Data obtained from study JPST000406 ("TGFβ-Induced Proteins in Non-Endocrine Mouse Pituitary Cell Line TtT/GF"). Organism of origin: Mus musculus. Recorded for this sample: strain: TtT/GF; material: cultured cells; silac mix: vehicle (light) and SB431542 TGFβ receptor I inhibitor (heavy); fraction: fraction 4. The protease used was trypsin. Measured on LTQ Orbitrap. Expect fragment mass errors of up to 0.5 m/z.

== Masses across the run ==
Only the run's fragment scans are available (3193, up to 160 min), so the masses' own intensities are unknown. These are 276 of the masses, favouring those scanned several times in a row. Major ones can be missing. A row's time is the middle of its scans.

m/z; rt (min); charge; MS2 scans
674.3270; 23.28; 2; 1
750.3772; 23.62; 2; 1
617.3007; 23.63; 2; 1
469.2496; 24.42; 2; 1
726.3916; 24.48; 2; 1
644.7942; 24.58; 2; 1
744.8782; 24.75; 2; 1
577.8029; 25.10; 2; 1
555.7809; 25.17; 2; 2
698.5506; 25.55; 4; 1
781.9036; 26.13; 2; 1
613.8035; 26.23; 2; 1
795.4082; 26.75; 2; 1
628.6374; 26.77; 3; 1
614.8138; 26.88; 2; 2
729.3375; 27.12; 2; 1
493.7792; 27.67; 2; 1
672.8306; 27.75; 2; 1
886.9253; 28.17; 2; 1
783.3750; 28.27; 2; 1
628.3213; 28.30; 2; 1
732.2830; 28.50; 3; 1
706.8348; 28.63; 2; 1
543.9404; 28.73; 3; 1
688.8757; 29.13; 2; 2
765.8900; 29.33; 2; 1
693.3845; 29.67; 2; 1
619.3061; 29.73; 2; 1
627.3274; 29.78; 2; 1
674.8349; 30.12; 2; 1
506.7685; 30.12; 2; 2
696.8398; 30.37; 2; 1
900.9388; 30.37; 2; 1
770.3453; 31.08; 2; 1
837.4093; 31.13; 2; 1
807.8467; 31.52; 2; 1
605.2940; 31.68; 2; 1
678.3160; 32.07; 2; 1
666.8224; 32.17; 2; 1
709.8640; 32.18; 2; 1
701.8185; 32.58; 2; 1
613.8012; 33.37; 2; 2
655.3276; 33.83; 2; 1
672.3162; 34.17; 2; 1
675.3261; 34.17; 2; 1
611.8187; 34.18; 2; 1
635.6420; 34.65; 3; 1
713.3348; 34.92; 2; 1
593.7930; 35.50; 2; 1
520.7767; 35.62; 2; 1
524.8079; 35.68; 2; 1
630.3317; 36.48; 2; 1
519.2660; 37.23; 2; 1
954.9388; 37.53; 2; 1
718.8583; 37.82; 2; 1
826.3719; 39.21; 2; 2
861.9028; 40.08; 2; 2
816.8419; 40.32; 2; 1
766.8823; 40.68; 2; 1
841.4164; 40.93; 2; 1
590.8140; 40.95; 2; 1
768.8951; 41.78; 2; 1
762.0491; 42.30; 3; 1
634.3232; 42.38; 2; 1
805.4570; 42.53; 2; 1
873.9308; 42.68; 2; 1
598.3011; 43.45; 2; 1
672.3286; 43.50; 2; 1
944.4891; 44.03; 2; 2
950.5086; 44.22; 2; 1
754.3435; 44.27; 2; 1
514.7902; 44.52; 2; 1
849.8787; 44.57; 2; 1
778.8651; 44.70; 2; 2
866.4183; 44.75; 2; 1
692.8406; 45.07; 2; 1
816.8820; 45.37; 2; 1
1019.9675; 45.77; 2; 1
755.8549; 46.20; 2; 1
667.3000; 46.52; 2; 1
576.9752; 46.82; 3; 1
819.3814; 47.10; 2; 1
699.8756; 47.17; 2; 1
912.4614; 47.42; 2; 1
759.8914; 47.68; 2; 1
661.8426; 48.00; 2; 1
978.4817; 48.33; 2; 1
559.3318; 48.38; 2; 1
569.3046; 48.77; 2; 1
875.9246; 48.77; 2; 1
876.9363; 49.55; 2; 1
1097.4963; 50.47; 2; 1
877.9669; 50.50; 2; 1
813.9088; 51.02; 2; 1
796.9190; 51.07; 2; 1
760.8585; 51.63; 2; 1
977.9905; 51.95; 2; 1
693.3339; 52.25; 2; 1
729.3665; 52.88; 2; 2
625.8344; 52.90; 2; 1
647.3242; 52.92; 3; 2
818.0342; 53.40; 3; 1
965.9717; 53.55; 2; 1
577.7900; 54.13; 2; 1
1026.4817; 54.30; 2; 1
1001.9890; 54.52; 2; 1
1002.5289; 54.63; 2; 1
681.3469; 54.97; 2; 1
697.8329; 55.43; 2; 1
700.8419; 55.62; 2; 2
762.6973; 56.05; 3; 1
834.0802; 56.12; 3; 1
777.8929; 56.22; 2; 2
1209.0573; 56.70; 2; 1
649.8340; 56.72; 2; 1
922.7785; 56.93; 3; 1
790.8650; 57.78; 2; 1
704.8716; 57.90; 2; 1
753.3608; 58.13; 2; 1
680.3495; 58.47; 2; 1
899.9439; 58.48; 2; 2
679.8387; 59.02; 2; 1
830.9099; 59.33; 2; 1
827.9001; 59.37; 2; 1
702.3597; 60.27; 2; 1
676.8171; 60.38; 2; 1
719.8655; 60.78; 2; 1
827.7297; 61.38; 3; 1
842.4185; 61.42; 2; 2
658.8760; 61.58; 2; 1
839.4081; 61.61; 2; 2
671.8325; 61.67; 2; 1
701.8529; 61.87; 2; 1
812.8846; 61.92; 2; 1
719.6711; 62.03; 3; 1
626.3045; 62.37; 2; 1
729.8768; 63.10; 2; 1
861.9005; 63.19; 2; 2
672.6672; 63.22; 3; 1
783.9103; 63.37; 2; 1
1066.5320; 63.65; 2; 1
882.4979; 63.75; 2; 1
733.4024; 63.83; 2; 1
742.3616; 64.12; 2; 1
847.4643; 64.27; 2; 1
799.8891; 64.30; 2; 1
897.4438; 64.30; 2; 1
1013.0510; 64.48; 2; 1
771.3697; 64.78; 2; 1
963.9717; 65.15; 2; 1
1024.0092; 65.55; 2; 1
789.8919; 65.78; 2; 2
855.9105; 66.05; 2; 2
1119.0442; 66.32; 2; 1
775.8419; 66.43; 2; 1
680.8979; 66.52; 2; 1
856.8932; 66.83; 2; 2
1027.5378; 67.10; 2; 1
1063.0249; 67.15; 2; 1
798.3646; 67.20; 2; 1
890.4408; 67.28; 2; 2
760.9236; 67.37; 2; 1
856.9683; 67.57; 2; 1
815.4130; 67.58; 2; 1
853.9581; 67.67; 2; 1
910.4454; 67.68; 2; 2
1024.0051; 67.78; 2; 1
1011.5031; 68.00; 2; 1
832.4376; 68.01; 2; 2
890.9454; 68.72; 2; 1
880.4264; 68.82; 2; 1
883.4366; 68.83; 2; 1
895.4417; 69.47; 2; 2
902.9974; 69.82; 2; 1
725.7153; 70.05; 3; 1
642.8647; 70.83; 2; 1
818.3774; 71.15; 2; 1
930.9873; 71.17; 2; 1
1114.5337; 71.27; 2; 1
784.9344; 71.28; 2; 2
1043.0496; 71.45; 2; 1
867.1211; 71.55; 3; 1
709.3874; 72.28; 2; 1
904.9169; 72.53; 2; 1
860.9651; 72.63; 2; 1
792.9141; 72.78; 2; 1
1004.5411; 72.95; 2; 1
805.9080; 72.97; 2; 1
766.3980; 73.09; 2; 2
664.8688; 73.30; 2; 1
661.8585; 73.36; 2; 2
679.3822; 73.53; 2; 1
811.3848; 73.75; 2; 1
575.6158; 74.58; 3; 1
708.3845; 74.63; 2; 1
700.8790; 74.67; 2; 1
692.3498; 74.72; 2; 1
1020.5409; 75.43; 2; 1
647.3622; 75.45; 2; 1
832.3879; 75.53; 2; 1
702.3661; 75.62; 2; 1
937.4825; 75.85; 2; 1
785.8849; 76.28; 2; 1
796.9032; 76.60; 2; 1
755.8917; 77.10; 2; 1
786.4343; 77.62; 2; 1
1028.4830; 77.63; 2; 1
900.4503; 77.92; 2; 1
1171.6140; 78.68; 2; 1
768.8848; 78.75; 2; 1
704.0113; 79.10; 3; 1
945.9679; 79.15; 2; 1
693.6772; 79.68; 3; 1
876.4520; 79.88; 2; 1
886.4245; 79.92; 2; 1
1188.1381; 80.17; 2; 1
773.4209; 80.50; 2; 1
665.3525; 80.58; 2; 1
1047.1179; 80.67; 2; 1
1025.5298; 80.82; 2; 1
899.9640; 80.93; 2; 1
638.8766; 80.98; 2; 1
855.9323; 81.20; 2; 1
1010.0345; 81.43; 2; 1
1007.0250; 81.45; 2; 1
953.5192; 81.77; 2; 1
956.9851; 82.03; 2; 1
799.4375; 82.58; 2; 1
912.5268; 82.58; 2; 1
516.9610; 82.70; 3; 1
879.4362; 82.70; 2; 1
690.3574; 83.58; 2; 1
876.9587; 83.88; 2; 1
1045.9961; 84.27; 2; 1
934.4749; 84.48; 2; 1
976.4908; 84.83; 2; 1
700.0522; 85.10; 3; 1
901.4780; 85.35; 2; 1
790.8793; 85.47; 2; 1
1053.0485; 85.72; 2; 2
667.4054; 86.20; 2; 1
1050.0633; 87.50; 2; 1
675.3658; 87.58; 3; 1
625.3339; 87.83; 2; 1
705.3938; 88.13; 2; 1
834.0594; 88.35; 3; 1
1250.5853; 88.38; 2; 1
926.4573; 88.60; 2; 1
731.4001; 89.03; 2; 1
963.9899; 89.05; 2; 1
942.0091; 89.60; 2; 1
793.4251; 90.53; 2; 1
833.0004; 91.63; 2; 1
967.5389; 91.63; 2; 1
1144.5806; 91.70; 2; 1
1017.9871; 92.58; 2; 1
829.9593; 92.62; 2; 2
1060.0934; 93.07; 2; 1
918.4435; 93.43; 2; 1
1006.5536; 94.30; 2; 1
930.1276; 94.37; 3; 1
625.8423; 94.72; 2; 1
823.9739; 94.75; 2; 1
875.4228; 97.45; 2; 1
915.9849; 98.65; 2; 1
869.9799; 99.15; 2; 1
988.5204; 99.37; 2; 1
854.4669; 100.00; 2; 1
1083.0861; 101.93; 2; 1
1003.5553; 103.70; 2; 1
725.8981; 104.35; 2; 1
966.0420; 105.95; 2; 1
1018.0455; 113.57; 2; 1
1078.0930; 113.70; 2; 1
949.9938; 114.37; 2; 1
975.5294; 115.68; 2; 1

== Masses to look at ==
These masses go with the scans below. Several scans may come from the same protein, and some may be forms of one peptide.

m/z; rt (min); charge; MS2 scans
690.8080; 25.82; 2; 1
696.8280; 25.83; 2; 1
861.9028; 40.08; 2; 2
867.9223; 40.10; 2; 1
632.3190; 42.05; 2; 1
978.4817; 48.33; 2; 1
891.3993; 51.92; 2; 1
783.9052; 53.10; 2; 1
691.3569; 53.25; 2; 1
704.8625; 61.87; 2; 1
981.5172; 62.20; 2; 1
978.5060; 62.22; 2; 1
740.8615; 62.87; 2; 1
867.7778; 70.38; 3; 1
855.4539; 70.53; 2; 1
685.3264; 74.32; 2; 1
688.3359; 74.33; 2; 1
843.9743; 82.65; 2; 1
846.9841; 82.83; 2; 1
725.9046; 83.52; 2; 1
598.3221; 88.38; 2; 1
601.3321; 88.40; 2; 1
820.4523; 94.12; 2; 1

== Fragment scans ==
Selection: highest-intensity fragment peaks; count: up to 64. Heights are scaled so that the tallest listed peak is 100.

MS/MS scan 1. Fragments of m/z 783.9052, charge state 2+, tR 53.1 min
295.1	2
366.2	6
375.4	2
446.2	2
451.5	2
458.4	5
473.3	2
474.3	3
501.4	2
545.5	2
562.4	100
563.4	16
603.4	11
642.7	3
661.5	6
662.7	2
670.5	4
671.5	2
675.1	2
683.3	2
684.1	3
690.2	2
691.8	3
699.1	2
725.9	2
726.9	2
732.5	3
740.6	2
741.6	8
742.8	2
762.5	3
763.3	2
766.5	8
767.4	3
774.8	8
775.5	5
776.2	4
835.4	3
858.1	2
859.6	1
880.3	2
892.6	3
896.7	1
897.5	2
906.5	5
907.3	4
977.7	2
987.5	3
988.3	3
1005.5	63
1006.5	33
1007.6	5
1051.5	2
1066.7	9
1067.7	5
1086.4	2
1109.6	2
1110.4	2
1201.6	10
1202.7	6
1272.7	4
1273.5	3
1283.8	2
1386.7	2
ID: AVIFEDC(+57.02)AVPVANR(+6.02)
Posterior probability: 99%
Source protein: Isobutyryl-CoA dehydrogenase, mitochondrial (Acad8, Q9D7B6)
Peak labels: y_5 (562.4), b_9 (1005.5), b_9 13C (1006.5), y_5 13C (563.4), b_11 (1201.6), y_6 (661.5), b_11 13C (1202.7), y_3 (366.2), b_8 (906.5), b_12 (1272.7), y_8 (892.6), b_12 13C (1273.5), y_7 (732.5), b_7 (835.4), b_9-H2O (987.5), y_12++ (699.1), y_6 13C (662.7), y_2 (295.1), b_13 (1386.7)

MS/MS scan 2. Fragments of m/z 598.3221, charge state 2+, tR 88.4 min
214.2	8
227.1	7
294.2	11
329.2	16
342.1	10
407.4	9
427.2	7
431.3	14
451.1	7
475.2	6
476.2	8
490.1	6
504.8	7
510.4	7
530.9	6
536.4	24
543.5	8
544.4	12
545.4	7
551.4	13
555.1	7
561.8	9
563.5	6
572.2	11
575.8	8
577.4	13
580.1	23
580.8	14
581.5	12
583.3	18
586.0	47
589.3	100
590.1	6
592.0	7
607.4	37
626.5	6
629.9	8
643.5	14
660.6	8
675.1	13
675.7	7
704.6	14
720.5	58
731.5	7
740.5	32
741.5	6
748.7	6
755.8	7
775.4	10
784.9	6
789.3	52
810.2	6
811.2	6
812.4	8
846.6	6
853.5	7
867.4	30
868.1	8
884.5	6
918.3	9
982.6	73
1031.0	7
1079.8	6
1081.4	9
ID: VNDFLAEIFK
Posterior probability: 99%
Source protein: Cytoskeleton-associated protein 5 (Ckap5, A2AGT5)
Peak labels: y_8 (982.6), y_6 (720.5), b_7 (789.3), y_5 (607.4), y_7 (867.4), y_4 (536.4), b_3 (329.2), b_5-NH3 (572.2), y_2 (294.2), y_3 (407.4), b_4 (476.2), b_2 (214.2), b_8-H2O (884.5)

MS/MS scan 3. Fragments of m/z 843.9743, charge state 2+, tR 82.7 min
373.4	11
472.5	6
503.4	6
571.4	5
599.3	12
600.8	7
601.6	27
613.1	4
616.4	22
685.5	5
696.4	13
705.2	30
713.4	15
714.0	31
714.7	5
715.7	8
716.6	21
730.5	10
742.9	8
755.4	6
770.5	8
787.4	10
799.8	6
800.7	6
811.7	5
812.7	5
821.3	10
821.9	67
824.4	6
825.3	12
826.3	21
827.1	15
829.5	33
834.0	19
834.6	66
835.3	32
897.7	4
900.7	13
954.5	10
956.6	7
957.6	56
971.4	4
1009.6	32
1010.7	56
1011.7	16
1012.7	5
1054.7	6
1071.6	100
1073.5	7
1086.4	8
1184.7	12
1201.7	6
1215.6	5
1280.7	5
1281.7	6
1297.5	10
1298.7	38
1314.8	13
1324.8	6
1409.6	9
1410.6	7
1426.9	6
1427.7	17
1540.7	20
ID: IFQNLNGALDEVILK
Posterior probability: 99%
Source protein: Multifunctional procollagen lysine hydroxylase and glycosyltransferase LH3 (Plod3, Q9R0E1)
Peak labels: y_10 (1071.6), p-H2O++ (834.6), y_9 (957.6), y_12 (1298.7), y_7 (829.5), y_13++ (714.0), y_5 (601.6), b_5 (616.4), y_6 (716.6), b_14 (1540.7), b_13 (1427.7), b_6-NH3 (713.4), b_12 (1314.8), y_8 (900.7), y_11 (1184.7), b_5-NH3 (599.3), y_3 (373.4), b_12-NH3 (1297.5), b_7 (787.4), b_6 (730.5), b_9-NH3 (954.5), b_13-H2O or y_13-NH3 (1409.6), b_7-NH3 (770.5), b_10 (1086.4), y_10-NH3 (1054.7), b_4 (503.4), y_12-NH3 (1281.7), y_4 (472.5), y_13 (1426.9), b_11 (1215.6), y_12-H2O (1280.7), y_7-H2O (811.7), b_9 (971.4)

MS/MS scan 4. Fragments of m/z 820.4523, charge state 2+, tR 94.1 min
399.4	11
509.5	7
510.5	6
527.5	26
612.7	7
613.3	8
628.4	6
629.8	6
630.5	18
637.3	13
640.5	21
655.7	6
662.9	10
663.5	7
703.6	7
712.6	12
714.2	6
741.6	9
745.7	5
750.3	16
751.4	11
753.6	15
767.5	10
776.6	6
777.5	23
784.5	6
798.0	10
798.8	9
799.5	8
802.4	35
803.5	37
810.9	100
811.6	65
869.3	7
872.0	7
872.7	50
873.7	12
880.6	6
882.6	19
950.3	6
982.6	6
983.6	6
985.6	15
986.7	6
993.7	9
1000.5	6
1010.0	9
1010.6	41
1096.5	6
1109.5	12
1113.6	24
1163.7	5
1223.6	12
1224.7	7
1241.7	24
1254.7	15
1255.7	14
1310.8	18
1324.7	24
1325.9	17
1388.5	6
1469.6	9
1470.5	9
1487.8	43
ID: TDLSNVQELLQFVK(+6.02)
Posterior probability: 99%
Source protein: Protein O-glucosyltransferase 1 (Poglut1, Q8BYB9)
Peak labels: p-H2O++ (811.6), b_13 (1487.8), y_8 (1010.6), y_4 (527.5), b_10 (1113.6), b_11 (1241.7), y_5 (640.5), y_7 (882.6), y_11 (1310.8), b_6 (630.5), y_6 (753.6), b_11-H2O or y_10 (1223.6), y_12++ (712.6), y_3 (399.4), y_8-NH3 (993.7), b_6-NH3 (613.3), y_12-H2O++ (703.6), b_9-NH3 (983.6), b_10-NH3 (1096.5), b_9 (1000.5), b_9-H2O (982.6)

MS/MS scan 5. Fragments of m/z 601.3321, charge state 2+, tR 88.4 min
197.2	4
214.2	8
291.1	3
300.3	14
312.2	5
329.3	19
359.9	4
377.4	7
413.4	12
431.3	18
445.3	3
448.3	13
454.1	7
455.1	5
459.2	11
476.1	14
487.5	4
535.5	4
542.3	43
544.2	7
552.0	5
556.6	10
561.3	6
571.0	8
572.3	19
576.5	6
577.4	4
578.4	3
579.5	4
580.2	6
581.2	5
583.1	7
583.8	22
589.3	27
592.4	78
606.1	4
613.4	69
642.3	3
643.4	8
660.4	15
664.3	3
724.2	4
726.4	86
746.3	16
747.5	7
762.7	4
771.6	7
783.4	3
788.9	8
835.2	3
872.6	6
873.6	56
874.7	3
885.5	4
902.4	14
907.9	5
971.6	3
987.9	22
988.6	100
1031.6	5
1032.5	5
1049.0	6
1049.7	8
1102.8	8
Against scan 2, this peptide measures about 6.02 Da heavier. Shared peaks include that scan's b_2, b_3 and b_4. Moved by the same mass: that scan's y_2 to 300.3, y_3 to 413.4, y_4 to 542.3, y_5 to 613.4, y_6 to 726.4.
ID: VNDFLAEIFK(+6.02)
Posterior probability: 99%
Source protein: Cytoskeleton-associated protein 5 (Ckap5, A2AGT5)
Peak labels: y_8 (988.6), y_6 (726.4), p-H2O++ (592.4), y_5 (613.4), y_7 (873.6), y_4 (542.3), b_5 (589.3), b_5-NH3 (572.3), b_3 (329.3), b_6 (660.4), y_2 (300.3), b_4 (476.1), b_8 (902.4), a_4 (448.3), y_3 (413.4), b_4-NH3 (459.2), y_9 (1102.8), b_9 (1049.7), b_2 (214.2), b_6-NH3 (643.4), a_5 (561.3), b_3-NH3 (312.2), b_9-NH3 (1032.5), y_9++ (552.0), b_9-H2O (1031.6), b_2-NH3 (197.2), b_8-NH3 (885.5), b_6-H2O (642.3), y_7 13C (874.7), y_8-NH3 (971.6)

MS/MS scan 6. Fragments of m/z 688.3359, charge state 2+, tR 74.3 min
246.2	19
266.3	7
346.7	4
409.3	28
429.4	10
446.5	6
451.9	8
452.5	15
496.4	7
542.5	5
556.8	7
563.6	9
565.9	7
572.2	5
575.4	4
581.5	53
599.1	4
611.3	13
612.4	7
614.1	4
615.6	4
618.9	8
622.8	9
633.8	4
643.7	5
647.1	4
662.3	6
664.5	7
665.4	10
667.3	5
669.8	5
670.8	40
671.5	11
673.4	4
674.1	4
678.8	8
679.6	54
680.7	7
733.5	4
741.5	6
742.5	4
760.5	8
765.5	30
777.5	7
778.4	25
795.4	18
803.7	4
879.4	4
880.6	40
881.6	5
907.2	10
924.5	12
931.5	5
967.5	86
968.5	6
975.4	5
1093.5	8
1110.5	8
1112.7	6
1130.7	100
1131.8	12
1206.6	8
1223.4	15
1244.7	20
ID: MNYSDAIEWLK(+6.02)
Posterior probability: 99%
Source protein: Asparagine--tRNA ligase, cytoplasmic (Nars1, Q8BP47)
Peak labels: y_9 (1130.7), y_8 (967.5), p-H2O++ (679.6), y_4 (581.5), y_7 (880.6), y_6 (765.5), b_3 (409.3), b_7-NH3 (778.4), y_10 (1244.7), b_2 (246.2), b_7 (795.4), y_3 (452.5), b_10 (1223.4), b_5 (611.3), y_9 13C (1131.8), b_8 (924.5), b_6-NH3 (665.4), y_10++ (622.8), b_9-NH3 (1093.5), b_10-NH3 (1206.6), b_9 (1110.5), y_9++ (565.9), b_4 (496.4), b_7-H2O (777.5), b_5 13C (612.4), y_2 (266.3), y_8 13C (968.5), y_9-H2O (1112.7), y_7 13C (881.6)

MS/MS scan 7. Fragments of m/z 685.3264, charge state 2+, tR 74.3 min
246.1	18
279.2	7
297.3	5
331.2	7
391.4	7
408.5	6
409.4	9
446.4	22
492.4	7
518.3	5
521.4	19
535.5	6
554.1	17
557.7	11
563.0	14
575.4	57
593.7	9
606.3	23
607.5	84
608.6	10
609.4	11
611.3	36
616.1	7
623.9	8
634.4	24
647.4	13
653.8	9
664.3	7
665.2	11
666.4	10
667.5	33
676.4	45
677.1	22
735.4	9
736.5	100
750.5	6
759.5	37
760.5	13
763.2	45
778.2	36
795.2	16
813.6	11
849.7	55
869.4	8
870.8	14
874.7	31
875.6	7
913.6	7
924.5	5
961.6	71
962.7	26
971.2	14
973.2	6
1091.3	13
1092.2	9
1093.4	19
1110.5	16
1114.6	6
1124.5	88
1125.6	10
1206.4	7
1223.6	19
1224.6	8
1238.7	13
Against scan 6, the neutral mass is about 6.02 Da lighter. Shared peaks include that scan's b_2, b_5, b_8, b_9 and b_10. Shifted by that mass: scan 6's y_3 to 446.4, y_4 to 575.4, y_6 to 759.5, y_7 to 874.7, y_8 to 961.6.
ID: MNYSDAIEWLK
Posterior probability: 99%
Source protein: Asparagine--tRNA ligase, cytoplasmic (Nars1, Q8BP47)
Peak labels: y_9 (1124.5), y_8 (961.6), y_4 (575.4), p-H2O++ (676.4), y_6 (759.5), b_5 (611.3), y_7 (874.7), y_8 13C (962.7), y_3 (446.4), b_10 (1223.6), b_2 (246.1), y_9-H2O++ (554.1), b_9 (1110.5), y_9++ (563.0), y_6 13C (760.5), y_10 (1238.7), y_9 13C (1125.6), b_10 13C (1224.6), b_3-H2O (391.4), b_6-H2O (664.3), y_7 13C (875.6), b_10-NH3 (1206.4), b_8 (924.5)

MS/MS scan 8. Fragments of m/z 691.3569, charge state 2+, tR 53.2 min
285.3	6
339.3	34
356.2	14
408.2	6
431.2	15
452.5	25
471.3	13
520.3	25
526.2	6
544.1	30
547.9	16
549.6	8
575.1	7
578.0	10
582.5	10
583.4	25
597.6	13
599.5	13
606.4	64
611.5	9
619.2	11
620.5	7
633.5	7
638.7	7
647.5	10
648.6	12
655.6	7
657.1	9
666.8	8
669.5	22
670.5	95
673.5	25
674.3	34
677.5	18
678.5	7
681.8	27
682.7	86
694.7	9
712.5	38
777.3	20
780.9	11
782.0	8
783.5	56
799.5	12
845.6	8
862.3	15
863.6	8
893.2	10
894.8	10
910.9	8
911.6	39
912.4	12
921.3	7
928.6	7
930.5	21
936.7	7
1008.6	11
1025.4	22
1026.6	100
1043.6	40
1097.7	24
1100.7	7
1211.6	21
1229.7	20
ID: GLNADQLSMLGEK(+6.02)
Posterior probability: 99%
Source protein: Signal transducer and activator of transcription 1 (Stat1, P42225)
Peak labels: y_9 (1026.6), y_6 (670.5), p-H2O++ (682.7), y_11++ (606.4), y_7 (783.5), b_10 (1043.6), y_8 (911.6), b_7 (712.5), y_3 (339.3), y_5 (583.4), y_4 (452.5), y_10 (1097.7), b_9 (930.5), y_11 or b_12-H2O (1211.6), b_12 (1229.7), b_4 (356.2), b_6 (599.5), b_5 (471.3), y_8 13C (912.4), b_8 (799.5), y_9-H2O (1008.6), y_10++ (549.6), b_11 (1100.7), b_3 (285.3)

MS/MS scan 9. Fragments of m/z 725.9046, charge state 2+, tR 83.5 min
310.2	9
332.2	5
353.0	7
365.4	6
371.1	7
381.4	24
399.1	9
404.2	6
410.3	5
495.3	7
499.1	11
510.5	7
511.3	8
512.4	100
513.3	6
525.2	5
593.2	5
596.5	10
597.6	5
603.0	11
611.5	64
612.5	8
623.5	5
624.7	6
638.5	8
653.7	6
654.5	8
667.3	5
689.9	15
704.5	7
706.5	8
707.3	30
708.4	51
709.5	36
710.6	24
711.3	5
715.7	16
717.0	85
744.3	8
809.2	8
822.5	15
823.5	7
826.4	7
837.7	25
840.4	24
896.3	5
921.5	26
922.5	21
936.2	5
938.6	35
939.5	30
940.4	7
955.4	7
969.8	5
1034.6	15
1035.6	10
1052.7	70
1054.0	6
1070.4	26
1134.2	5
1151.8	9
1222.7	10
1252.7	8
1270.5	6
ID: LDAVNTLLVMAER(+6.02)
Posterior probability: 99%
Source protein: Myoferlin (Myof, Q69ZN7)
Peak labels: y_4 (512.4), p-H2O++ (717.0), y_9 (1052.7), y_5 (611.5), y_8 (938.6), b_10 (1070.4), b_9-H2O or y_8-NH3 (921.5), y_7 (837.7), b_8 (840.4), y_3 (381.4), b_8-H2O (822.5), y_9-H2O (1034.6), y_11-H2O++ (603.0), y_11 (1222.7), b_6-H2O (596.5), y_9-H2O 13C (1035.6), b_4 (399.1), y_10 (1151.8), y_2 (310.2), y_5 13C (612.5), b_12-H2O (1252.7), y_6-H2O (706.5), b_6-H2O 13C (597.6)

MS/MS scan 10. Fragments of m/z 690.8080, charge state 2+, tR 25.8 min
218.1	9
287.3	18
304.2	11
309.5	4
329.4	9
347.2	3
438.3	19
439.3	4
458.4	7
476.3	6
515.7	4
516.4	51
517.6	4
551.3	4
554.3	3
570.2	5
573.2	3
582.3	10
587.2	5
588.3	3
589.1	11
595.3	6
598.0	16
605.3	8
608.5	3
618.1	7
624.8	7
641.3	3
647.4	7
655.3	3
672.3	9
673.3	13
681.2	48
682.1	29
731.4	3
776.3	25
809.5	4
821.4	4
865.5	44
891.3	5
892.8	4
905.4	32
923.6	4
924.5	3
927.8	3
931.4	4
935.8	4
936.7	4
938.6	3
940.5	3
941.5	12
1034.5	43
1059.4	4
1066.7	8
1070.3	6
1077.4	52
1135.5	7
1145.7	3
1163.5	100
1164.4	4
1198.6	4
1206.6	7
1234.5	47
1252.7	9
ID: FRPDMEEEEAK
Posterior probability: 99%
Source protein: Proteasome subunit beta type-7 (Psmb7, P70195)
Peak labels: b_9 (1163.5), y_9 (1077.4), b_4 (516.4), b_10 (1234.5), y_7 (865.5), b_8 (1034.5), b_7 (905.4), b_6 (776.3), b_2-NH3 (287.3), b_2 (304.2), b_9++ (582.3), y_2 (218.1), y_5 (605.3), b_5 (647.4), a_9 (1135.5), y_4 (476.3), y_5-H2O (587.2), y_9-H2O (1059.4), b_9 13C (1164.4), y_3 (347.2)

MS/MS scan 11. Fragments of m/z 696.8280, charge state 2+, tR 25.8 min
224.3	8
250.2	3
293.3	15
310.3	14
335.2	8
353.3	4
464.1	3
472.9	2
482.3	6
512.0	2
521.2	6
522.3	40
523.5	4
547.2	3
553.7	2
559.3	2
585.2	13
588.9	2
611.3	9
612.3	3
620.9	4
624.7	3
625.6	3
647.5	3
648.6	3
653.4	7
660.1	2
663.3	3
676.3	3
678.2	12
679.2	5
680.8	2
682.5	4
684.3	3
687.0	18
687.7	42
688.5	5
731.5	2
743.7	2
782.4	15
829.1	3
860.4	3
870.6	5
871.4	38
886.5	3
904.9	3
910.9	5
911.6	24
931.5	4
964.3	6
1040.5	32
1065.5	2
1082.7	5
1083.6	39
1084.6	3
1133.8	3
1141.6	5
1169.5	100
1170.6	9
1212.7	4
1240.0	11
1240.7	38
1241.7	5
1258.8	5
ID: FR(+6.02)PDMEEEEAK(+6.02)
Posterior probability: 99%
Source protein: Proteasome subunit beta type-7 (Psmb7, P70195)
Peak labels: b_9 (1169.5), p-H2O++ (687.7), b_4 (522.3), y_9 (1083.6), y_7 (871.4), b_10 (1240.7), b_8 (1040.5), b_7 (911.6), b_2-NH3 (293.3), b_6 (782.4), b_2 (310.3), b_9++ (585.2), b_9 13C (1170.6), y_5 (611.3), y_2 (224.3), y_3-H2O (335.2), b_5 (653.4), y_4 (482.3), a_9 (1141.6), b_10 13C (1241.7), y_3 (353.3), b_4 13C (523.5), y_9 13C (1084.6), y_5 13C (612.3), y_9-H2O (1065.5)

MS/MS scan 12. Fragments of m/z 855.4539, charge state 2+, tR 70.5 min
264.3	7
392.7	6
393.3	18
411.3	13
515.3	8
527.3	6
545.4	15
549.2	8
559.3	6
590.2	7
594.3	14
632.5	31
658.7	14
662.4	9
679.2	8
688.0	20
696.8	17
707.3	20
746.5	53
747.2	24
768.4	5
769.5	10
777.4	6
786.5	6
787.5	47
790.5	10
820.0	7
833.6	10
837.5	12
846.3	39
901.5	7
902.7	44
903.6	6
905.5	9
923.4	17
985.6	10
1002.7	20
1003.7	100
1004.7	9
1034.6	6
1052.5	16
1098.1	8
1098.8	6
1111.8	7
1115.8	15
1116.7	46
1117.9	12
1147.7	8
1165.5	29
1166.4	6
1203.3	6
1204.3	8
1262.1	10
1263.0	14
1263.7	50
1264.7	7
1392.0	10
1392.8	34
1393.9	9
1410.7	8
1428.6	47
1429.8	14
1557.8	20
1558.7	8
ID: AFVEFLTDEIK(+6.02)EEK(+6.02)
Posterior probability: 99%
Source protein: Complement component 1 Q subcomponent-binding protein, mitochondrial (C1qbp, O35658)
Peak labels: y_8 (1003.7), y_12++ (746.5), y_10 (1263.7), b_12 (1428.6), y_6 (787.5), y_9 (1116.7), y_7 (902.7), p-H2O++ (846.3), y_11 (1392.8), y_10++ (632.5), b_10 (1165.5), b_6 (707.3), y_11-H2O++ (688.0), b_13 (1557.8), y_3-H2O (393.3), y_11++ (696.8), b_8 (923.4), b_9 (1052.5), y_4 (545.4), b_5 (594.3), b_12 13C (1429.8), y_3 (411.3), y_9 13C (1117.9), y_6-H2O (769.5), b_7-H2O (790.5), y_8-H2O (985.6), y_8 13C (1004.7), b_8-H2O (905.5), y_11 13C (1393.9), b_10-H2O (1147.7), b_12-H2O (1410.7), b_13 13C (1558.7), y_13++ (820.0), y_2-H2O (264.3), y_10 13C (1264.7), b_10 13C (1166.4), y_4-H2O (527.3), y_9-H2O (1098.8), b_9-H2O (1034.6), y_7 13C (903.6)

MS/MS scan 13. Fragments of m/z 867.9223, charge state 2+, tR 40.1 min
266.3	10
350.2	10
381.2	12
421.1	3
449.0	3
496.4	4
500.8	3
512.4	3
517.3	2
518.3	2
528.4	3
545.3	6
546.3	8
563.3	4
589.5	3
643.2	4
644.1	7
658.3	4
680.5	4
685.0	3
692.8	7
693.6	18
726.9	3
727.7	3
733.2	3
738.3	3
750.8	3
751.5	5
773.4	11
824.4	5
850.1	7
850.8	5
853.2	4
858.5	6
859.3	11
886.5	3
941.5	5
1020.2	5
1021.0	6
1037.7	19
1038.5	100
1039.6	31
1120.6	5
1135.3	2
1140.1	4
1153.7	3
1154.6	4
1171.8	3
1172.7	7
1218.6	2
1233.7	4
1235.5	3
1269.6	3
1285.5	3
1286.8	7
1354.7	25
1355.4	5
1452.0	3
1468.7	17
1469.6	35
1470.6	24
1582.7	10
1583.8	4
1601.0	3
ID: SFDVNK(+6.02)PGC(+57.02)EVDDLK(+6.02)
Posterior probability: 99%
Source protein: Eukaryotic translation initiation factor 2 subunit 3, X-linked (Eif2s3x, Q9Z0N1) (or a close relative)
Peak labels: y_9 (1038.5), b_13 (1469.6), y_9 13C (1039.6), b_12 (1354.7), b_13 13C (1470.6), y_12++ (693.6), y_3 (381.2), p-H2O++ (859.3), b_3 (350.2), y_2 (266.3), b_14 (1582.7), b_5-NH3 (546.3), y_11++ (644.1), y_11 (1286.8), y_10 (1172.7), b_5-H2O (545.3), y_8 (941.5), y_10-H2O (1154.6), b_5 (563.3), b_6-NH3 (680.5), b_14 13C (1583.8), y_4 (496.4), y_11-NH3 (1269.6)

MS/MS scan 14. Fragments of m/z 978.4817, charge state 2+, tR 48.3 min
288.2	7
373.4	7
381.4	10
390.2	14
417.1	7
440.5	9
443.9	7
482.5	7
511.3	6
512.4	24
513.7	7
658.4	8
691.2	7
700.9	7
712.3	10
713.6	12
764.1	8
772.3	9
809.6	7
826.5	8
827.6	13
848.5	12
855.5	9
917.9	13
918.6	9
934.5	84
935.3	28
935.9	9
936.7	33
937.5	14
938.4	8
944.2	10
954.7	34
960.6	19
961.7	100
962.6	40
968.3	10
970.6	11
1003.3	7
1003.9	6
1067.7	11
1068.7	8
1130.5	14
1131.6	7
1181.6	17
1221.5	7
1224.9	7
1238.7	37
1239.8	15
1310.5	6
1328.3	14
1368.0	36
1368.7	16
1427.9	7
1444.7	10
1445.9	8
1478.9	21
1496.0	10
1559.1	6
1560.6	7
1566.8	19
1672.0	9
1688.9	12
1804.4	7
ID: FNQAQEGNIQNTVMLDK(+6.02)
Posterior probability: 99%
Source protein: Signal transducer and activator of transcription 1 (Stat1, P42225)
Peak labels: y_11 (1238.7), y_12 (1368.0), y_8 (954.7), y_4 (512.4), y_14 (1566.8), y_10 (1181.6), y_11 13C (1239.8), b_3 (390.2), b_10 (1130.5), b_15 (1688.9), y_9 (1067.7), y_6 (712.3), y_3 (381.4), b_13 (1444.7), y_13 (1496.0), y_9 13C (1068.7), y_7 (826.5), b_13-NH3 (1427.9), b_10 13C (1131.6), y_7-NH3 (809.6)

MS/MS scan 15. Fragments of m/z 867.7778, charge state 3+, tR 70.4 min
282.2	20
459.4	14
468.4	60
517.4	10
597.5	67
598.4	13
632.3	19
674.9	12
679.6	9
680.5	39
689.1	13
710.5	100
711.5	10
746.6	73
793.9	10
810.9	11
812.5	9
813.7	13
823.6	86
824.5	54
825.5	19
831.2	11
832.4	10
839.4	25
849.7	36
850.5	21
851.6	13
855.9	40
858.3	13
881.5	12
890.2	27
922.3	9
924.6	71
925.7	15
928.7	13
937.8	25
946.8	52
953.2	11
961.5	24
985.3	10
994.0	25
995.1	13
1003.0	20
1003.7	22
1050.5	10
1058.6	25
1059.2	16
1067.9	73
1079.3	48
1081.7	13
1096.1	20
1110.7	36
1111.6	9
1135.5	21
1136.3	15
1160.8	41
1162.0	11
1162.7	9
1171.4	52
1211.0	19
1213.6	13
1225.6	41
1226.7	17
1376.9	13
ID: YPALTK(+6.02)PENQDIDWTLLEGETR(+6.02)
Posterior probability: 99%
Source protein: Plastin-3 (Pls3, Q99K51)
Peak labels: y_6 (710.5), y_7 (823.6), b_13++ (746.6), b_18++ (1067.9), y_8 (924.6), y_5 (597.5), y_4 (468.4), y_7 13C (824.5), b_16++ (946.8), y_20++ (1171.4), y_18++ (1079.3), b_20++ (1160.8), y_10 (1225.6), b_6 (680.5), y_9 (1110.7), b_15++ (890.2), b_16-H2O++ (937.8), b_18-H2O++ (1058.6), b_14++ or y_14-H2O++ (839.4), y_16++ (961.5), y_2 (282.2), b_19++ (1096.1), b_17++ (1003.0), b_11++ (632.3), y_10 13C (1226.7), y_8 13C (925.7), b_12++ (689.1), y_5 13C (598.4), b_12 (1376.9), y_21+++ (813.7), y_6 13C (711.5), y_9 13C (1111.6)

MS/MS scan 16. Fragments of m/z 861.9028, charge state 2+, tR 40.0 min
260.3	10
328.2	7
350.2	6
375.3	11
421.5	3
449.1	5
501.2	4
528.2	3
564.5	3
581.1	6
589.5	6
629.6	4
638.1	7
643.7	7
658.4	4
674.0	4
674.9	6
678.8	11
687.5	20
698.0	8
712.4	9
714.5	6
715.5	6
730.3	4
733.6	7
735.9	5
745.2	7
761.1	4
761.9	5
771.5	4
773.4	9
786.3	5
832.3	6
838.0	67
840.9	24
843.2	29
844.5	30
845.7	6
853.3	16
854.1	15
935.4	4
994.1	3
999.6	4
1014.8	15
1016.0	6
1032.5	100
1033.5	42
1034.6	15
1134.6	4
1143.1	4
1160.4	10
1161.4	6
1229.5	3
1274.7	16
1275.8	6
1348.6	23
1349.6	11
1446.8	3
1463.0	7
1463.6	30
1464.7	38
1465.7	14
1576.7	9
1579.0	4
Against scan 13, the neutral mass is about 12.04 Da lighter. The peaks in common include that scan's b_3. Moved by the same mass, divided by the ion's charge: scan 13's y_11 to 1274.7, y_12++ to 687.5.
ID: SFDVNKPGC(+57.02)EVDDLK
Posterior probability: 99%
Source protein: Eukaryotic translation initiation factor 2 subunit 3, X-linked (Eif2s3x, Q9Z0N1) (or a close relative)
Peak labels: y_9 (1032.5), y_9 13C (1033.5), b_13 (1463.6), b_12 (1348.6), y_12++ (687.5), y_11 (1274.7), y_3 (375.3), b_12 13C (1349.6), y_2 (260.3), b_14 (1576.7), b_3 (350.2), y_5 (589.5), y_11 13C (1275.8), b_4 (449.1), b_10 (1134.6), b_7-NH3 (771.5), y_8 (935.4)

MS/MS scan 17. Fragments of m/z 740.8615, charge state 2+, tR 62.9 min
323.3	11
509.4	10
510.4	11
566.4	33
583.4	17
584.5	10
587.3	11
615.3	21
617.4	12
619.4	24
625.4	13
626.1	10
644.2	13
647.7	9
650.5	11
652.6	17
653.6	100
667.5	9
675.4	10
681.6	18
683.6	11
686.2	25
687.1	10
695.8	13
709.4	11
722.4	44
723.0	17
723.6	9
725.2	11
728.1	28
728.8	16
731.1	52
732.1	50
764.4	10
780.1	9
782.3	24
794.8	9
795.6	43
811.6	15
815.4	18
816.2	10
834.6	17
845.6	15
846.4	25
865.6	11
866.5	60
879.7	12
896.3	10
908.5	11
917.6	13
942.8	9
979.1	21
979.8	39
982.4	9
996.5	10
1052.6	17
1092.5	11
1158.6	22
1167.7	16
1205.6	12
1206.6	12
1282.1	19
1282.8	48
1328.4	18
ID: VVDDWANDGWGLK(+6.02)
Posterior probability: 99%
Source protein: Calnexin (Canx, P35564)
Peak labels: y_8 (866.5), y_11 (1282.8), y_7 (795.6), y_5 (566.4), b_6 (686.2), b_10 (1158.6), b_5 (615.3), y_6 (681.6), y_9 (1052.6), y_10 (1167.7), a_5 (587.3), y_3 (323.3), b_6 13C (687.1), y_4 (509.4)

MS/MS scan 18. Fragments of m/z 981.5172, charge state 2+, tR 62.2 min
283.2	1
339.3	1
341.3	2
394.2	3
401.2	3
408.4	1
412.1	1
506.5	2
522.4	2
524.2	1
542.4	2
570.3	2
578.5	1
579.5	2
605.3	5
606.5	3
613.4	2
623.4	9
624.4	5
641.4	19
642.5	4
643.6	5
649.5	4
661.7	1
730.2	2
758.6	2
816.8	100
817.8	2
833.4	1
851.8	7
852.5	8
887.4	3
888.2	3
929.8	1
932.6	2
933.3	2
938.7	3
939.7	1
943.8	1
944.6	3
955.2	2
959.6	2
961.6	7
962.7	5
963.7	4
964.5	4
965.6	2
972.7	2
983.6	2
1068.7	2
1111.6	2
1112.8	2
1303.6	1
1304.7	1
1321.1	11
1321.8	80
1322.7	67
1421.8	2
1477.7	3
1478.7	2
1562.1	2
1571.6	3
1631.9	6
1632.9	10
ID: TSAAPGGVPLQPQDLEFTK(+6.02)
Posterior probability: 99%
Source protein: Cytochrome b-c1 complex subunit 2, mitochondrial (Uqcrc2, Q9DB77)
Peak labels: y_15++ (816.8), y_11 (1321.8), y_11 13C (1322.7), b_8 (641.4), b_8-H2O (623.4), b_11-H2O (961.6), y_15 (1631.9), y_5 (643.6), b_11-H2O 13C (962.7), b_8-H2O 13C (624.4), b_8 13C (642.5), y_17++ (887.4), y_3 (401.2), y_13 (1477.7), y_13 13C (1478.7), y_9 (1111.6), y_8 (983.6), p-H2O++ (972.7), y_9 13C (1112.8)

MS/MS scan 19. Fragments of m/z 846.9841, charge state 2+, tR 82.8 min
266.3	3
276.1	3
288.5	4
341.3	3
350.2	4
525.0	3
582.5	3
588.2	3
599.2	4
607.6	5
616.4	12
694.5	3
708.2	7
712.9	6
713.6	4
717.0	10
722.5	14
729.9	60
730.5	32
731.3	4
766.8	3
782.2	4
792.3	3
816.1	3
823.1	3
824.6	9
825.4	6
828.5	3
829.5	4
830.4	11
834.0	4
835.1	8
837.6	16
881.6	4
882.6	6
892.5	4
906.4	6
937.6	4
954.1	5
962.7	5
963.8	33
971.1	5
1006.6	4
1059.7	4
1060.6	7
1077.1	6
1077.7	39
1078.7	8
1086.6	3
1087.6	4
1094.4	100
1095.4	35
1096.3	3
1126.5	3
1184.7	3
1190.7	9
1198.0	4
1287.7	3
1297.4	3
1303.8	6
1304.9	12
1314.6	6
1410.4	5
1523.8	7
Compared with scan 3, this peptide measures about 6.02 Da heavier. Shared peaks include scan 3's b_5, b_6, b_10 and b_12. Shifted by that mass: that scan's y_5 to 607.6, y_6 to 722.5, y_9 to 963.8, y_10 to 1077.7, y_11 to 1190.7.
ID: IFQNLNGALDEVILK(+6.02)
Posterior probability: 99%
Source protein: Multifunctional procollagen lysine hydroxylase and glycosyltransferase LH3 (Plod3, Q9R0E1)
Peak labels: y_10 (1077.7), y_9 (963.8), b_6 (730.5), p-H2O++ (837.6), y_6 (722.5), y_12 (1304.9), b_5 (616.4), a_8 (830.4), y_13++ (717.0), y_11 (1190.7), y_10 13C (1078.7), y_10-NH3 (1060.6), b_14-NH3 (1523.8), b_12 (1314.6), y_5 (607.6), b_6-NH3 (713.6), y_10-H2O (1059.7), y_2 (266.3), y_12-NH3 (1287.7), b_10 (1086.6)

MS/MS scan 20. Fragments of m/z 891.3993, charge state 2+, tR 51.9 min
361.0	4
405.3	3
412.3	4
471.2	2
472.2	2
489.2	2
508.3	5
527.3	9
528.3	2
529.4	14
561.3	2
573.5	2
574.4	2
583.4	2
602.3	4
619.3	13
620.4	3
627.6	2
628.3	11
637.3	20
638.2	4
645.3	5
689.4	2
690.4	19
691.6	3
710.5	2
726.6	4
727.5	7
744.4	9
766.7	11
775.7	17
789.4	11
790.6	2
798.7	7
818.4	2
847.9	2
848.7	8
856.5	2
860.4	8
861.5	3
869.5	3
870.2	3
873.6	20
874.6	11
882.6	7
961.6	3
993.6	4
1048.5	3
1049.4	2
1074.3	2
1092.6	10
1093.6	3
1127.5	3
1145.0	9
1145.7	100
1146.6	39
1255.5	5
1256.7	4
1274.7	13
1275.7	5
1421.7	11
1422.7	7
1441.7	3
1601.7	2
ID: TMQFEPSTAVYDAC(+57.02)R(+6.02)
Posterior probability: 99%
Source protein: Talin-2 (Tln2, Q71LX4)
Peak labels: y_10 (1145.7), y_10 13C (1146.6), b_5 (637.3), y_5 (690.4), y_13++ (775.7), b_5-H2O (619.3), y_11 (1274.7), y_6 (789.4), y_12 (1421.7), b_10 (1092.6), y_4 (527.3), y_7 (860.4), y_12 13C (1422.7), p-H2O++ (882.6), b_11 (1255.5), y_11 13C (1275.7), b_4 (508.3), y_3 (412.3), b_9 (993.6), b_5 13C (638.2), b_10 13C (1093.6), y_8 (961.6), y_5 13C (691.6), y_9 (1048.5), b_13 (1441.7), y_7 13C (861.5), y_10++ (573.5), y_4 13C (528.3), b_14 (1601.7), y_6 13C (790.6), y_9 13C (1049.4)

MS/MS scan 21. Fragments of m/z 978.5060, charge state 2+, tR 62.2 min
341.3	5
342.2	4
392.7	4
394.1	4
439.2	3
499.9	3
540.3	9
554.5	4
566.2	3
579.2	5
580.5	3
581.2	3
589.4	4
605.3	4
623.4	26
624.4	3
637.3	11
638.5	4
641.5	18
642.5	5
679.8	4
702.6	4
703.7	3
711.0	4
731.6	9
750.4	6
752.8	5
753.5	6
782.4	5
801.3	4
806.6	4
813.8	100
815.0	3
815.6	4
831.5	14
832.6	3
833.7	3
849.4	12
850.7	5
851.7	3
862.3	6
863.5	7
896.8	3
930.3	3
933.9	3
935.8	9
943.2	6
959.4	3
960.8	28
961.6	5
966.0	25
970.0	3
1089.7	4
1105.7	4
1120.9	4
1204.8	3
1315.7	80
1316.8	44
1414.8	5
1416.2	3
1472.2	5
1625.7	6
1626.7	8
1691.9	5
Against scan 18, the neutral mass is about 6.02 Da lighter. The peaks in common include scan 18's b_8. Moved by the same mass, divided by the ion's charge: scan 18's y_5 to 637.3, y_9 to 1105.7, y_11 to 1315.7, y_15++ to 813.8.
ID: TSAAPGGVPLQPQDLEFTK
Posterior probability: 90%
Source protein: Cytochrome b-c1 complex subunit 2, mitochondrial (Uqcrc2, Q9DB77)
Peak labels: y_15++ (813.8), y_11 (1315.7), y_11 13C (1316.8), b_8-H2O (623.4), b_8 (641.5), y_16++ (849.4), y_5 (637.3), y_7-NH3 (863.5), b_8 13C (642.5), b_17-NH3 (1691.9), y_5 13C (638.5), y_9 (1105.7), b_13 (1204.8), b_8-H2O 13C (624.4)

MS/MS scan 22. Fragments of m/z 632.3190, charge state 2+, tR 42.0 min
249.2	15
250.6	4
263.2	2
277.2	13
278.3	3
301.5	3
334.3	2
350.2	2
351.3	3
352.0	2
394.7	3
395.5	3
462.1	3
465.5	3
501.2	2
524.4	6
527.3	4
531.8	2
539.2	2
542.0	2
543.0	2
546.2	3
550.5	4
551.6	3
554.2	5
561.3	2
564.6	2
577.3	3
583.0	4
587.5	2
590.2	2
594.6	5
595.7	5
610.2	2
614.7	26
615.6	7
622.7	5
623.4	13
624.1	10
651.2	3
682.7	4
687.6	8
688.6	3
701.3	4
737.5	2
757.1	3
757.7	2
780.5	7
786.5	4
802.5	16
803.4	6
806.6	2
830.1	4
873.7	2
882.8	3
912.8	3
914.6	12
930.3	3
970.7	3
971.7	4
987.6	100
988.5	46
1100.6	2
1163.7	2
ID: YLGQDYETLR(+6.02)
Posterior probability: 99%
Source protein: Calpain-1 catalytic subunit (Capn1, O35350)
Peak labels: y_8 (987.6), y_8 13C (988.5), y_6 (802.5), a_2 (249.2), b_2 (277.2), p-H2O++ (623.4), y_5 (687.6), y_6 13C (803.4), y_4 (524.4), y_3 (395.5), y_5 13C (688.6), b_5 (577.3), y_9 (1100.6), b_3 (334.3)

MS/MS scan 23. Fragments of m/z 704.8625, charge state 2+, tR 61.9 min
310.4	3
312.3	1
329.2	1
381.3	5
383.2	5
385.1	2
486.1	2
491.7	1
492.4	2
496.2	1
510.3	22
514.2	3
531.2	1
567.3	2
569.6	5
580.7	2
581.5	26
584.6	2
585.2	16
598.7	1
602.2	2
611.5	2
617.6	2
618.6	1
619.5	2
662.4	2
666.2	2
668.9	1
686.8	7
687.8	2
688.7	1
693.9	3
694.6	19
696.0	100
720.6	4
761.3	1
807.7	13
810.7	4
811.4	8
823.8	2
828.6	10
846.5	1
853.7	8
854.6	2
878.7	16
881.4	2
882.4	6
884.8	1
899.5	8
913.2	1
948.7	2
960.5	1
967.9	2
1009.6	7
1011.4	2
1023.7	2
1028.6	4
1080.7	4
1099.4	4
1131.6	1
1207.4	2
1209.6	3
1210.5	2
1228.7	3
ID: QAEAMALLAEAER(+6.02)
Posterior probability: 99%
Source protein: Alpha-soluble NSF attachment protein (Napa, Q9DB05)
Peak labels: p-H2O++ (696.0), y_5 (581.5), y_4 (510.3), y_6 (694.6), y_8 (878.7), b_6-NH3 (585.2), y_7 (807.7), b_8 (828.6), b_9 (899.5), b_8-NH3 (811.4), y_9 (1009.6), b_9-NH3 (882.4), y_3 (381.3), b_4-NH3 (383.2), y_10 (1080.7), b_10 (1028.6), y_2 (310.4), b_5-NH3 (514.2), y_11 (1209.6), b_12 (1228.7), b_6 (602.2), b_9-H2O (881.4)

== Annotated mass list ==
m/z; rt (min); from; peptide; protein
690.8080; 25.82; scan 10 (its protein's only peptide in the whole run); FRPDMEEEEAK; Psmb7 (rests on one peptide)
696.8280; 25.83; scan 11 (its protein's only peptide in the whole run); FR(+6.02)PDMEEEEAK(+6.02); Psmb7 (rests on one peptide)
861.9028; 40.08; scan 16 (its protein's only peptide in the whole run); SFDVNKPGC(+57.02)EVDDLK; Eif2s3x (or a close relative) (rests on one peptide)
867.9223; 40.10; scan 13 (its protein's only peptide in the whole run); SFDVNK(+6.02)PGC(+57.02)EVDDLK(+6.02); Eif2s3x (or a close relative) (rests on one peptide)
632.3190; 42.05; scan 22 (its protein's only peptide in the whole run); YLGQDYETLR(+6.02); Capn1 (rests on one peptide)
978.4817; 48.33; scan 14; FNQAQEGNIQNTVMLDK(+6.02); Stat1
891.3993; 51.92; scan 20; TMQFEPSTAVYDAC(+57.02)R(+6.02); Tln2
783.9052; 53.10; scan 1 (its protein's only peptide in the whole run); AVIFEDC(+57.02)AVPVANR(+6.02); Acad8 (rests on one peptide)
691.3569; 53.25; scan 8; GLNADQLSMLGEK(+6.02); Stat1
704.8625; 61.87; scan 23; QAEAMALLAEAER(+6.02); Napa
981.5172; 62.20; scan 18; TSAAPGGVPLQPQDLEFTK(+6.02); Uqcrc2
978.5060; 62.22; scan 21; TSAAPGGVPLQPQDLEFTK; Uqcrc2
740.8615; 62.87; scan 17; VVDDWANDGWGLK(+6.02); Canx
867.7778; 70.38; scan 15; YPALTK(+6.02)PENQDIDWTLLEGETR(+6.02); Pls3
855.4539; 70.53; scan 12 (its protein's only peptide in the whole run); AFVEFLTDEIK(+6.02)EEK(+6.02); C1qbp (rests on one peptide)
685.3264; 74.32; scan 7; MNYSDAIEWLK; Nars1
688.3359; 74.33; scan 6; MNYSDAIEWLK(+6.02); Nars1
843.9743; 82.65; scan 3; IFQNLNGALDEVILK; Plod3
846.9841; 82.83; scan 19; IFQNLNGALDEVILK(+6.02); Plod3
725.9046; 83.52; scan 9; LDAVNTLLVMAER(+6.02); Myof
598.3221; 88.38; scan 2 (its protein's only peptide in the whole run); VNDFLAEIFK; Ckap5 (rests on one peptide)
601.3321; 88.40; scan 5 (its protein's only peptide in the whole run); VNDFLAEIFK(+6.02); Ckap5 (rests on one peptide)
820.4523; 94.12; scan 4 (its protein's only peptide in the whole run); TDLSNVQELLQFVK(+6.02); Poglut1 (rests on one peptide)

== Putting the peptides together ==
- Scans 8 and 14: 2 peptides of Signal transducer and activator of transcription 1 (Stat1, P42225). These scans cover residues 122-138 and 513-525 of its 749 residues.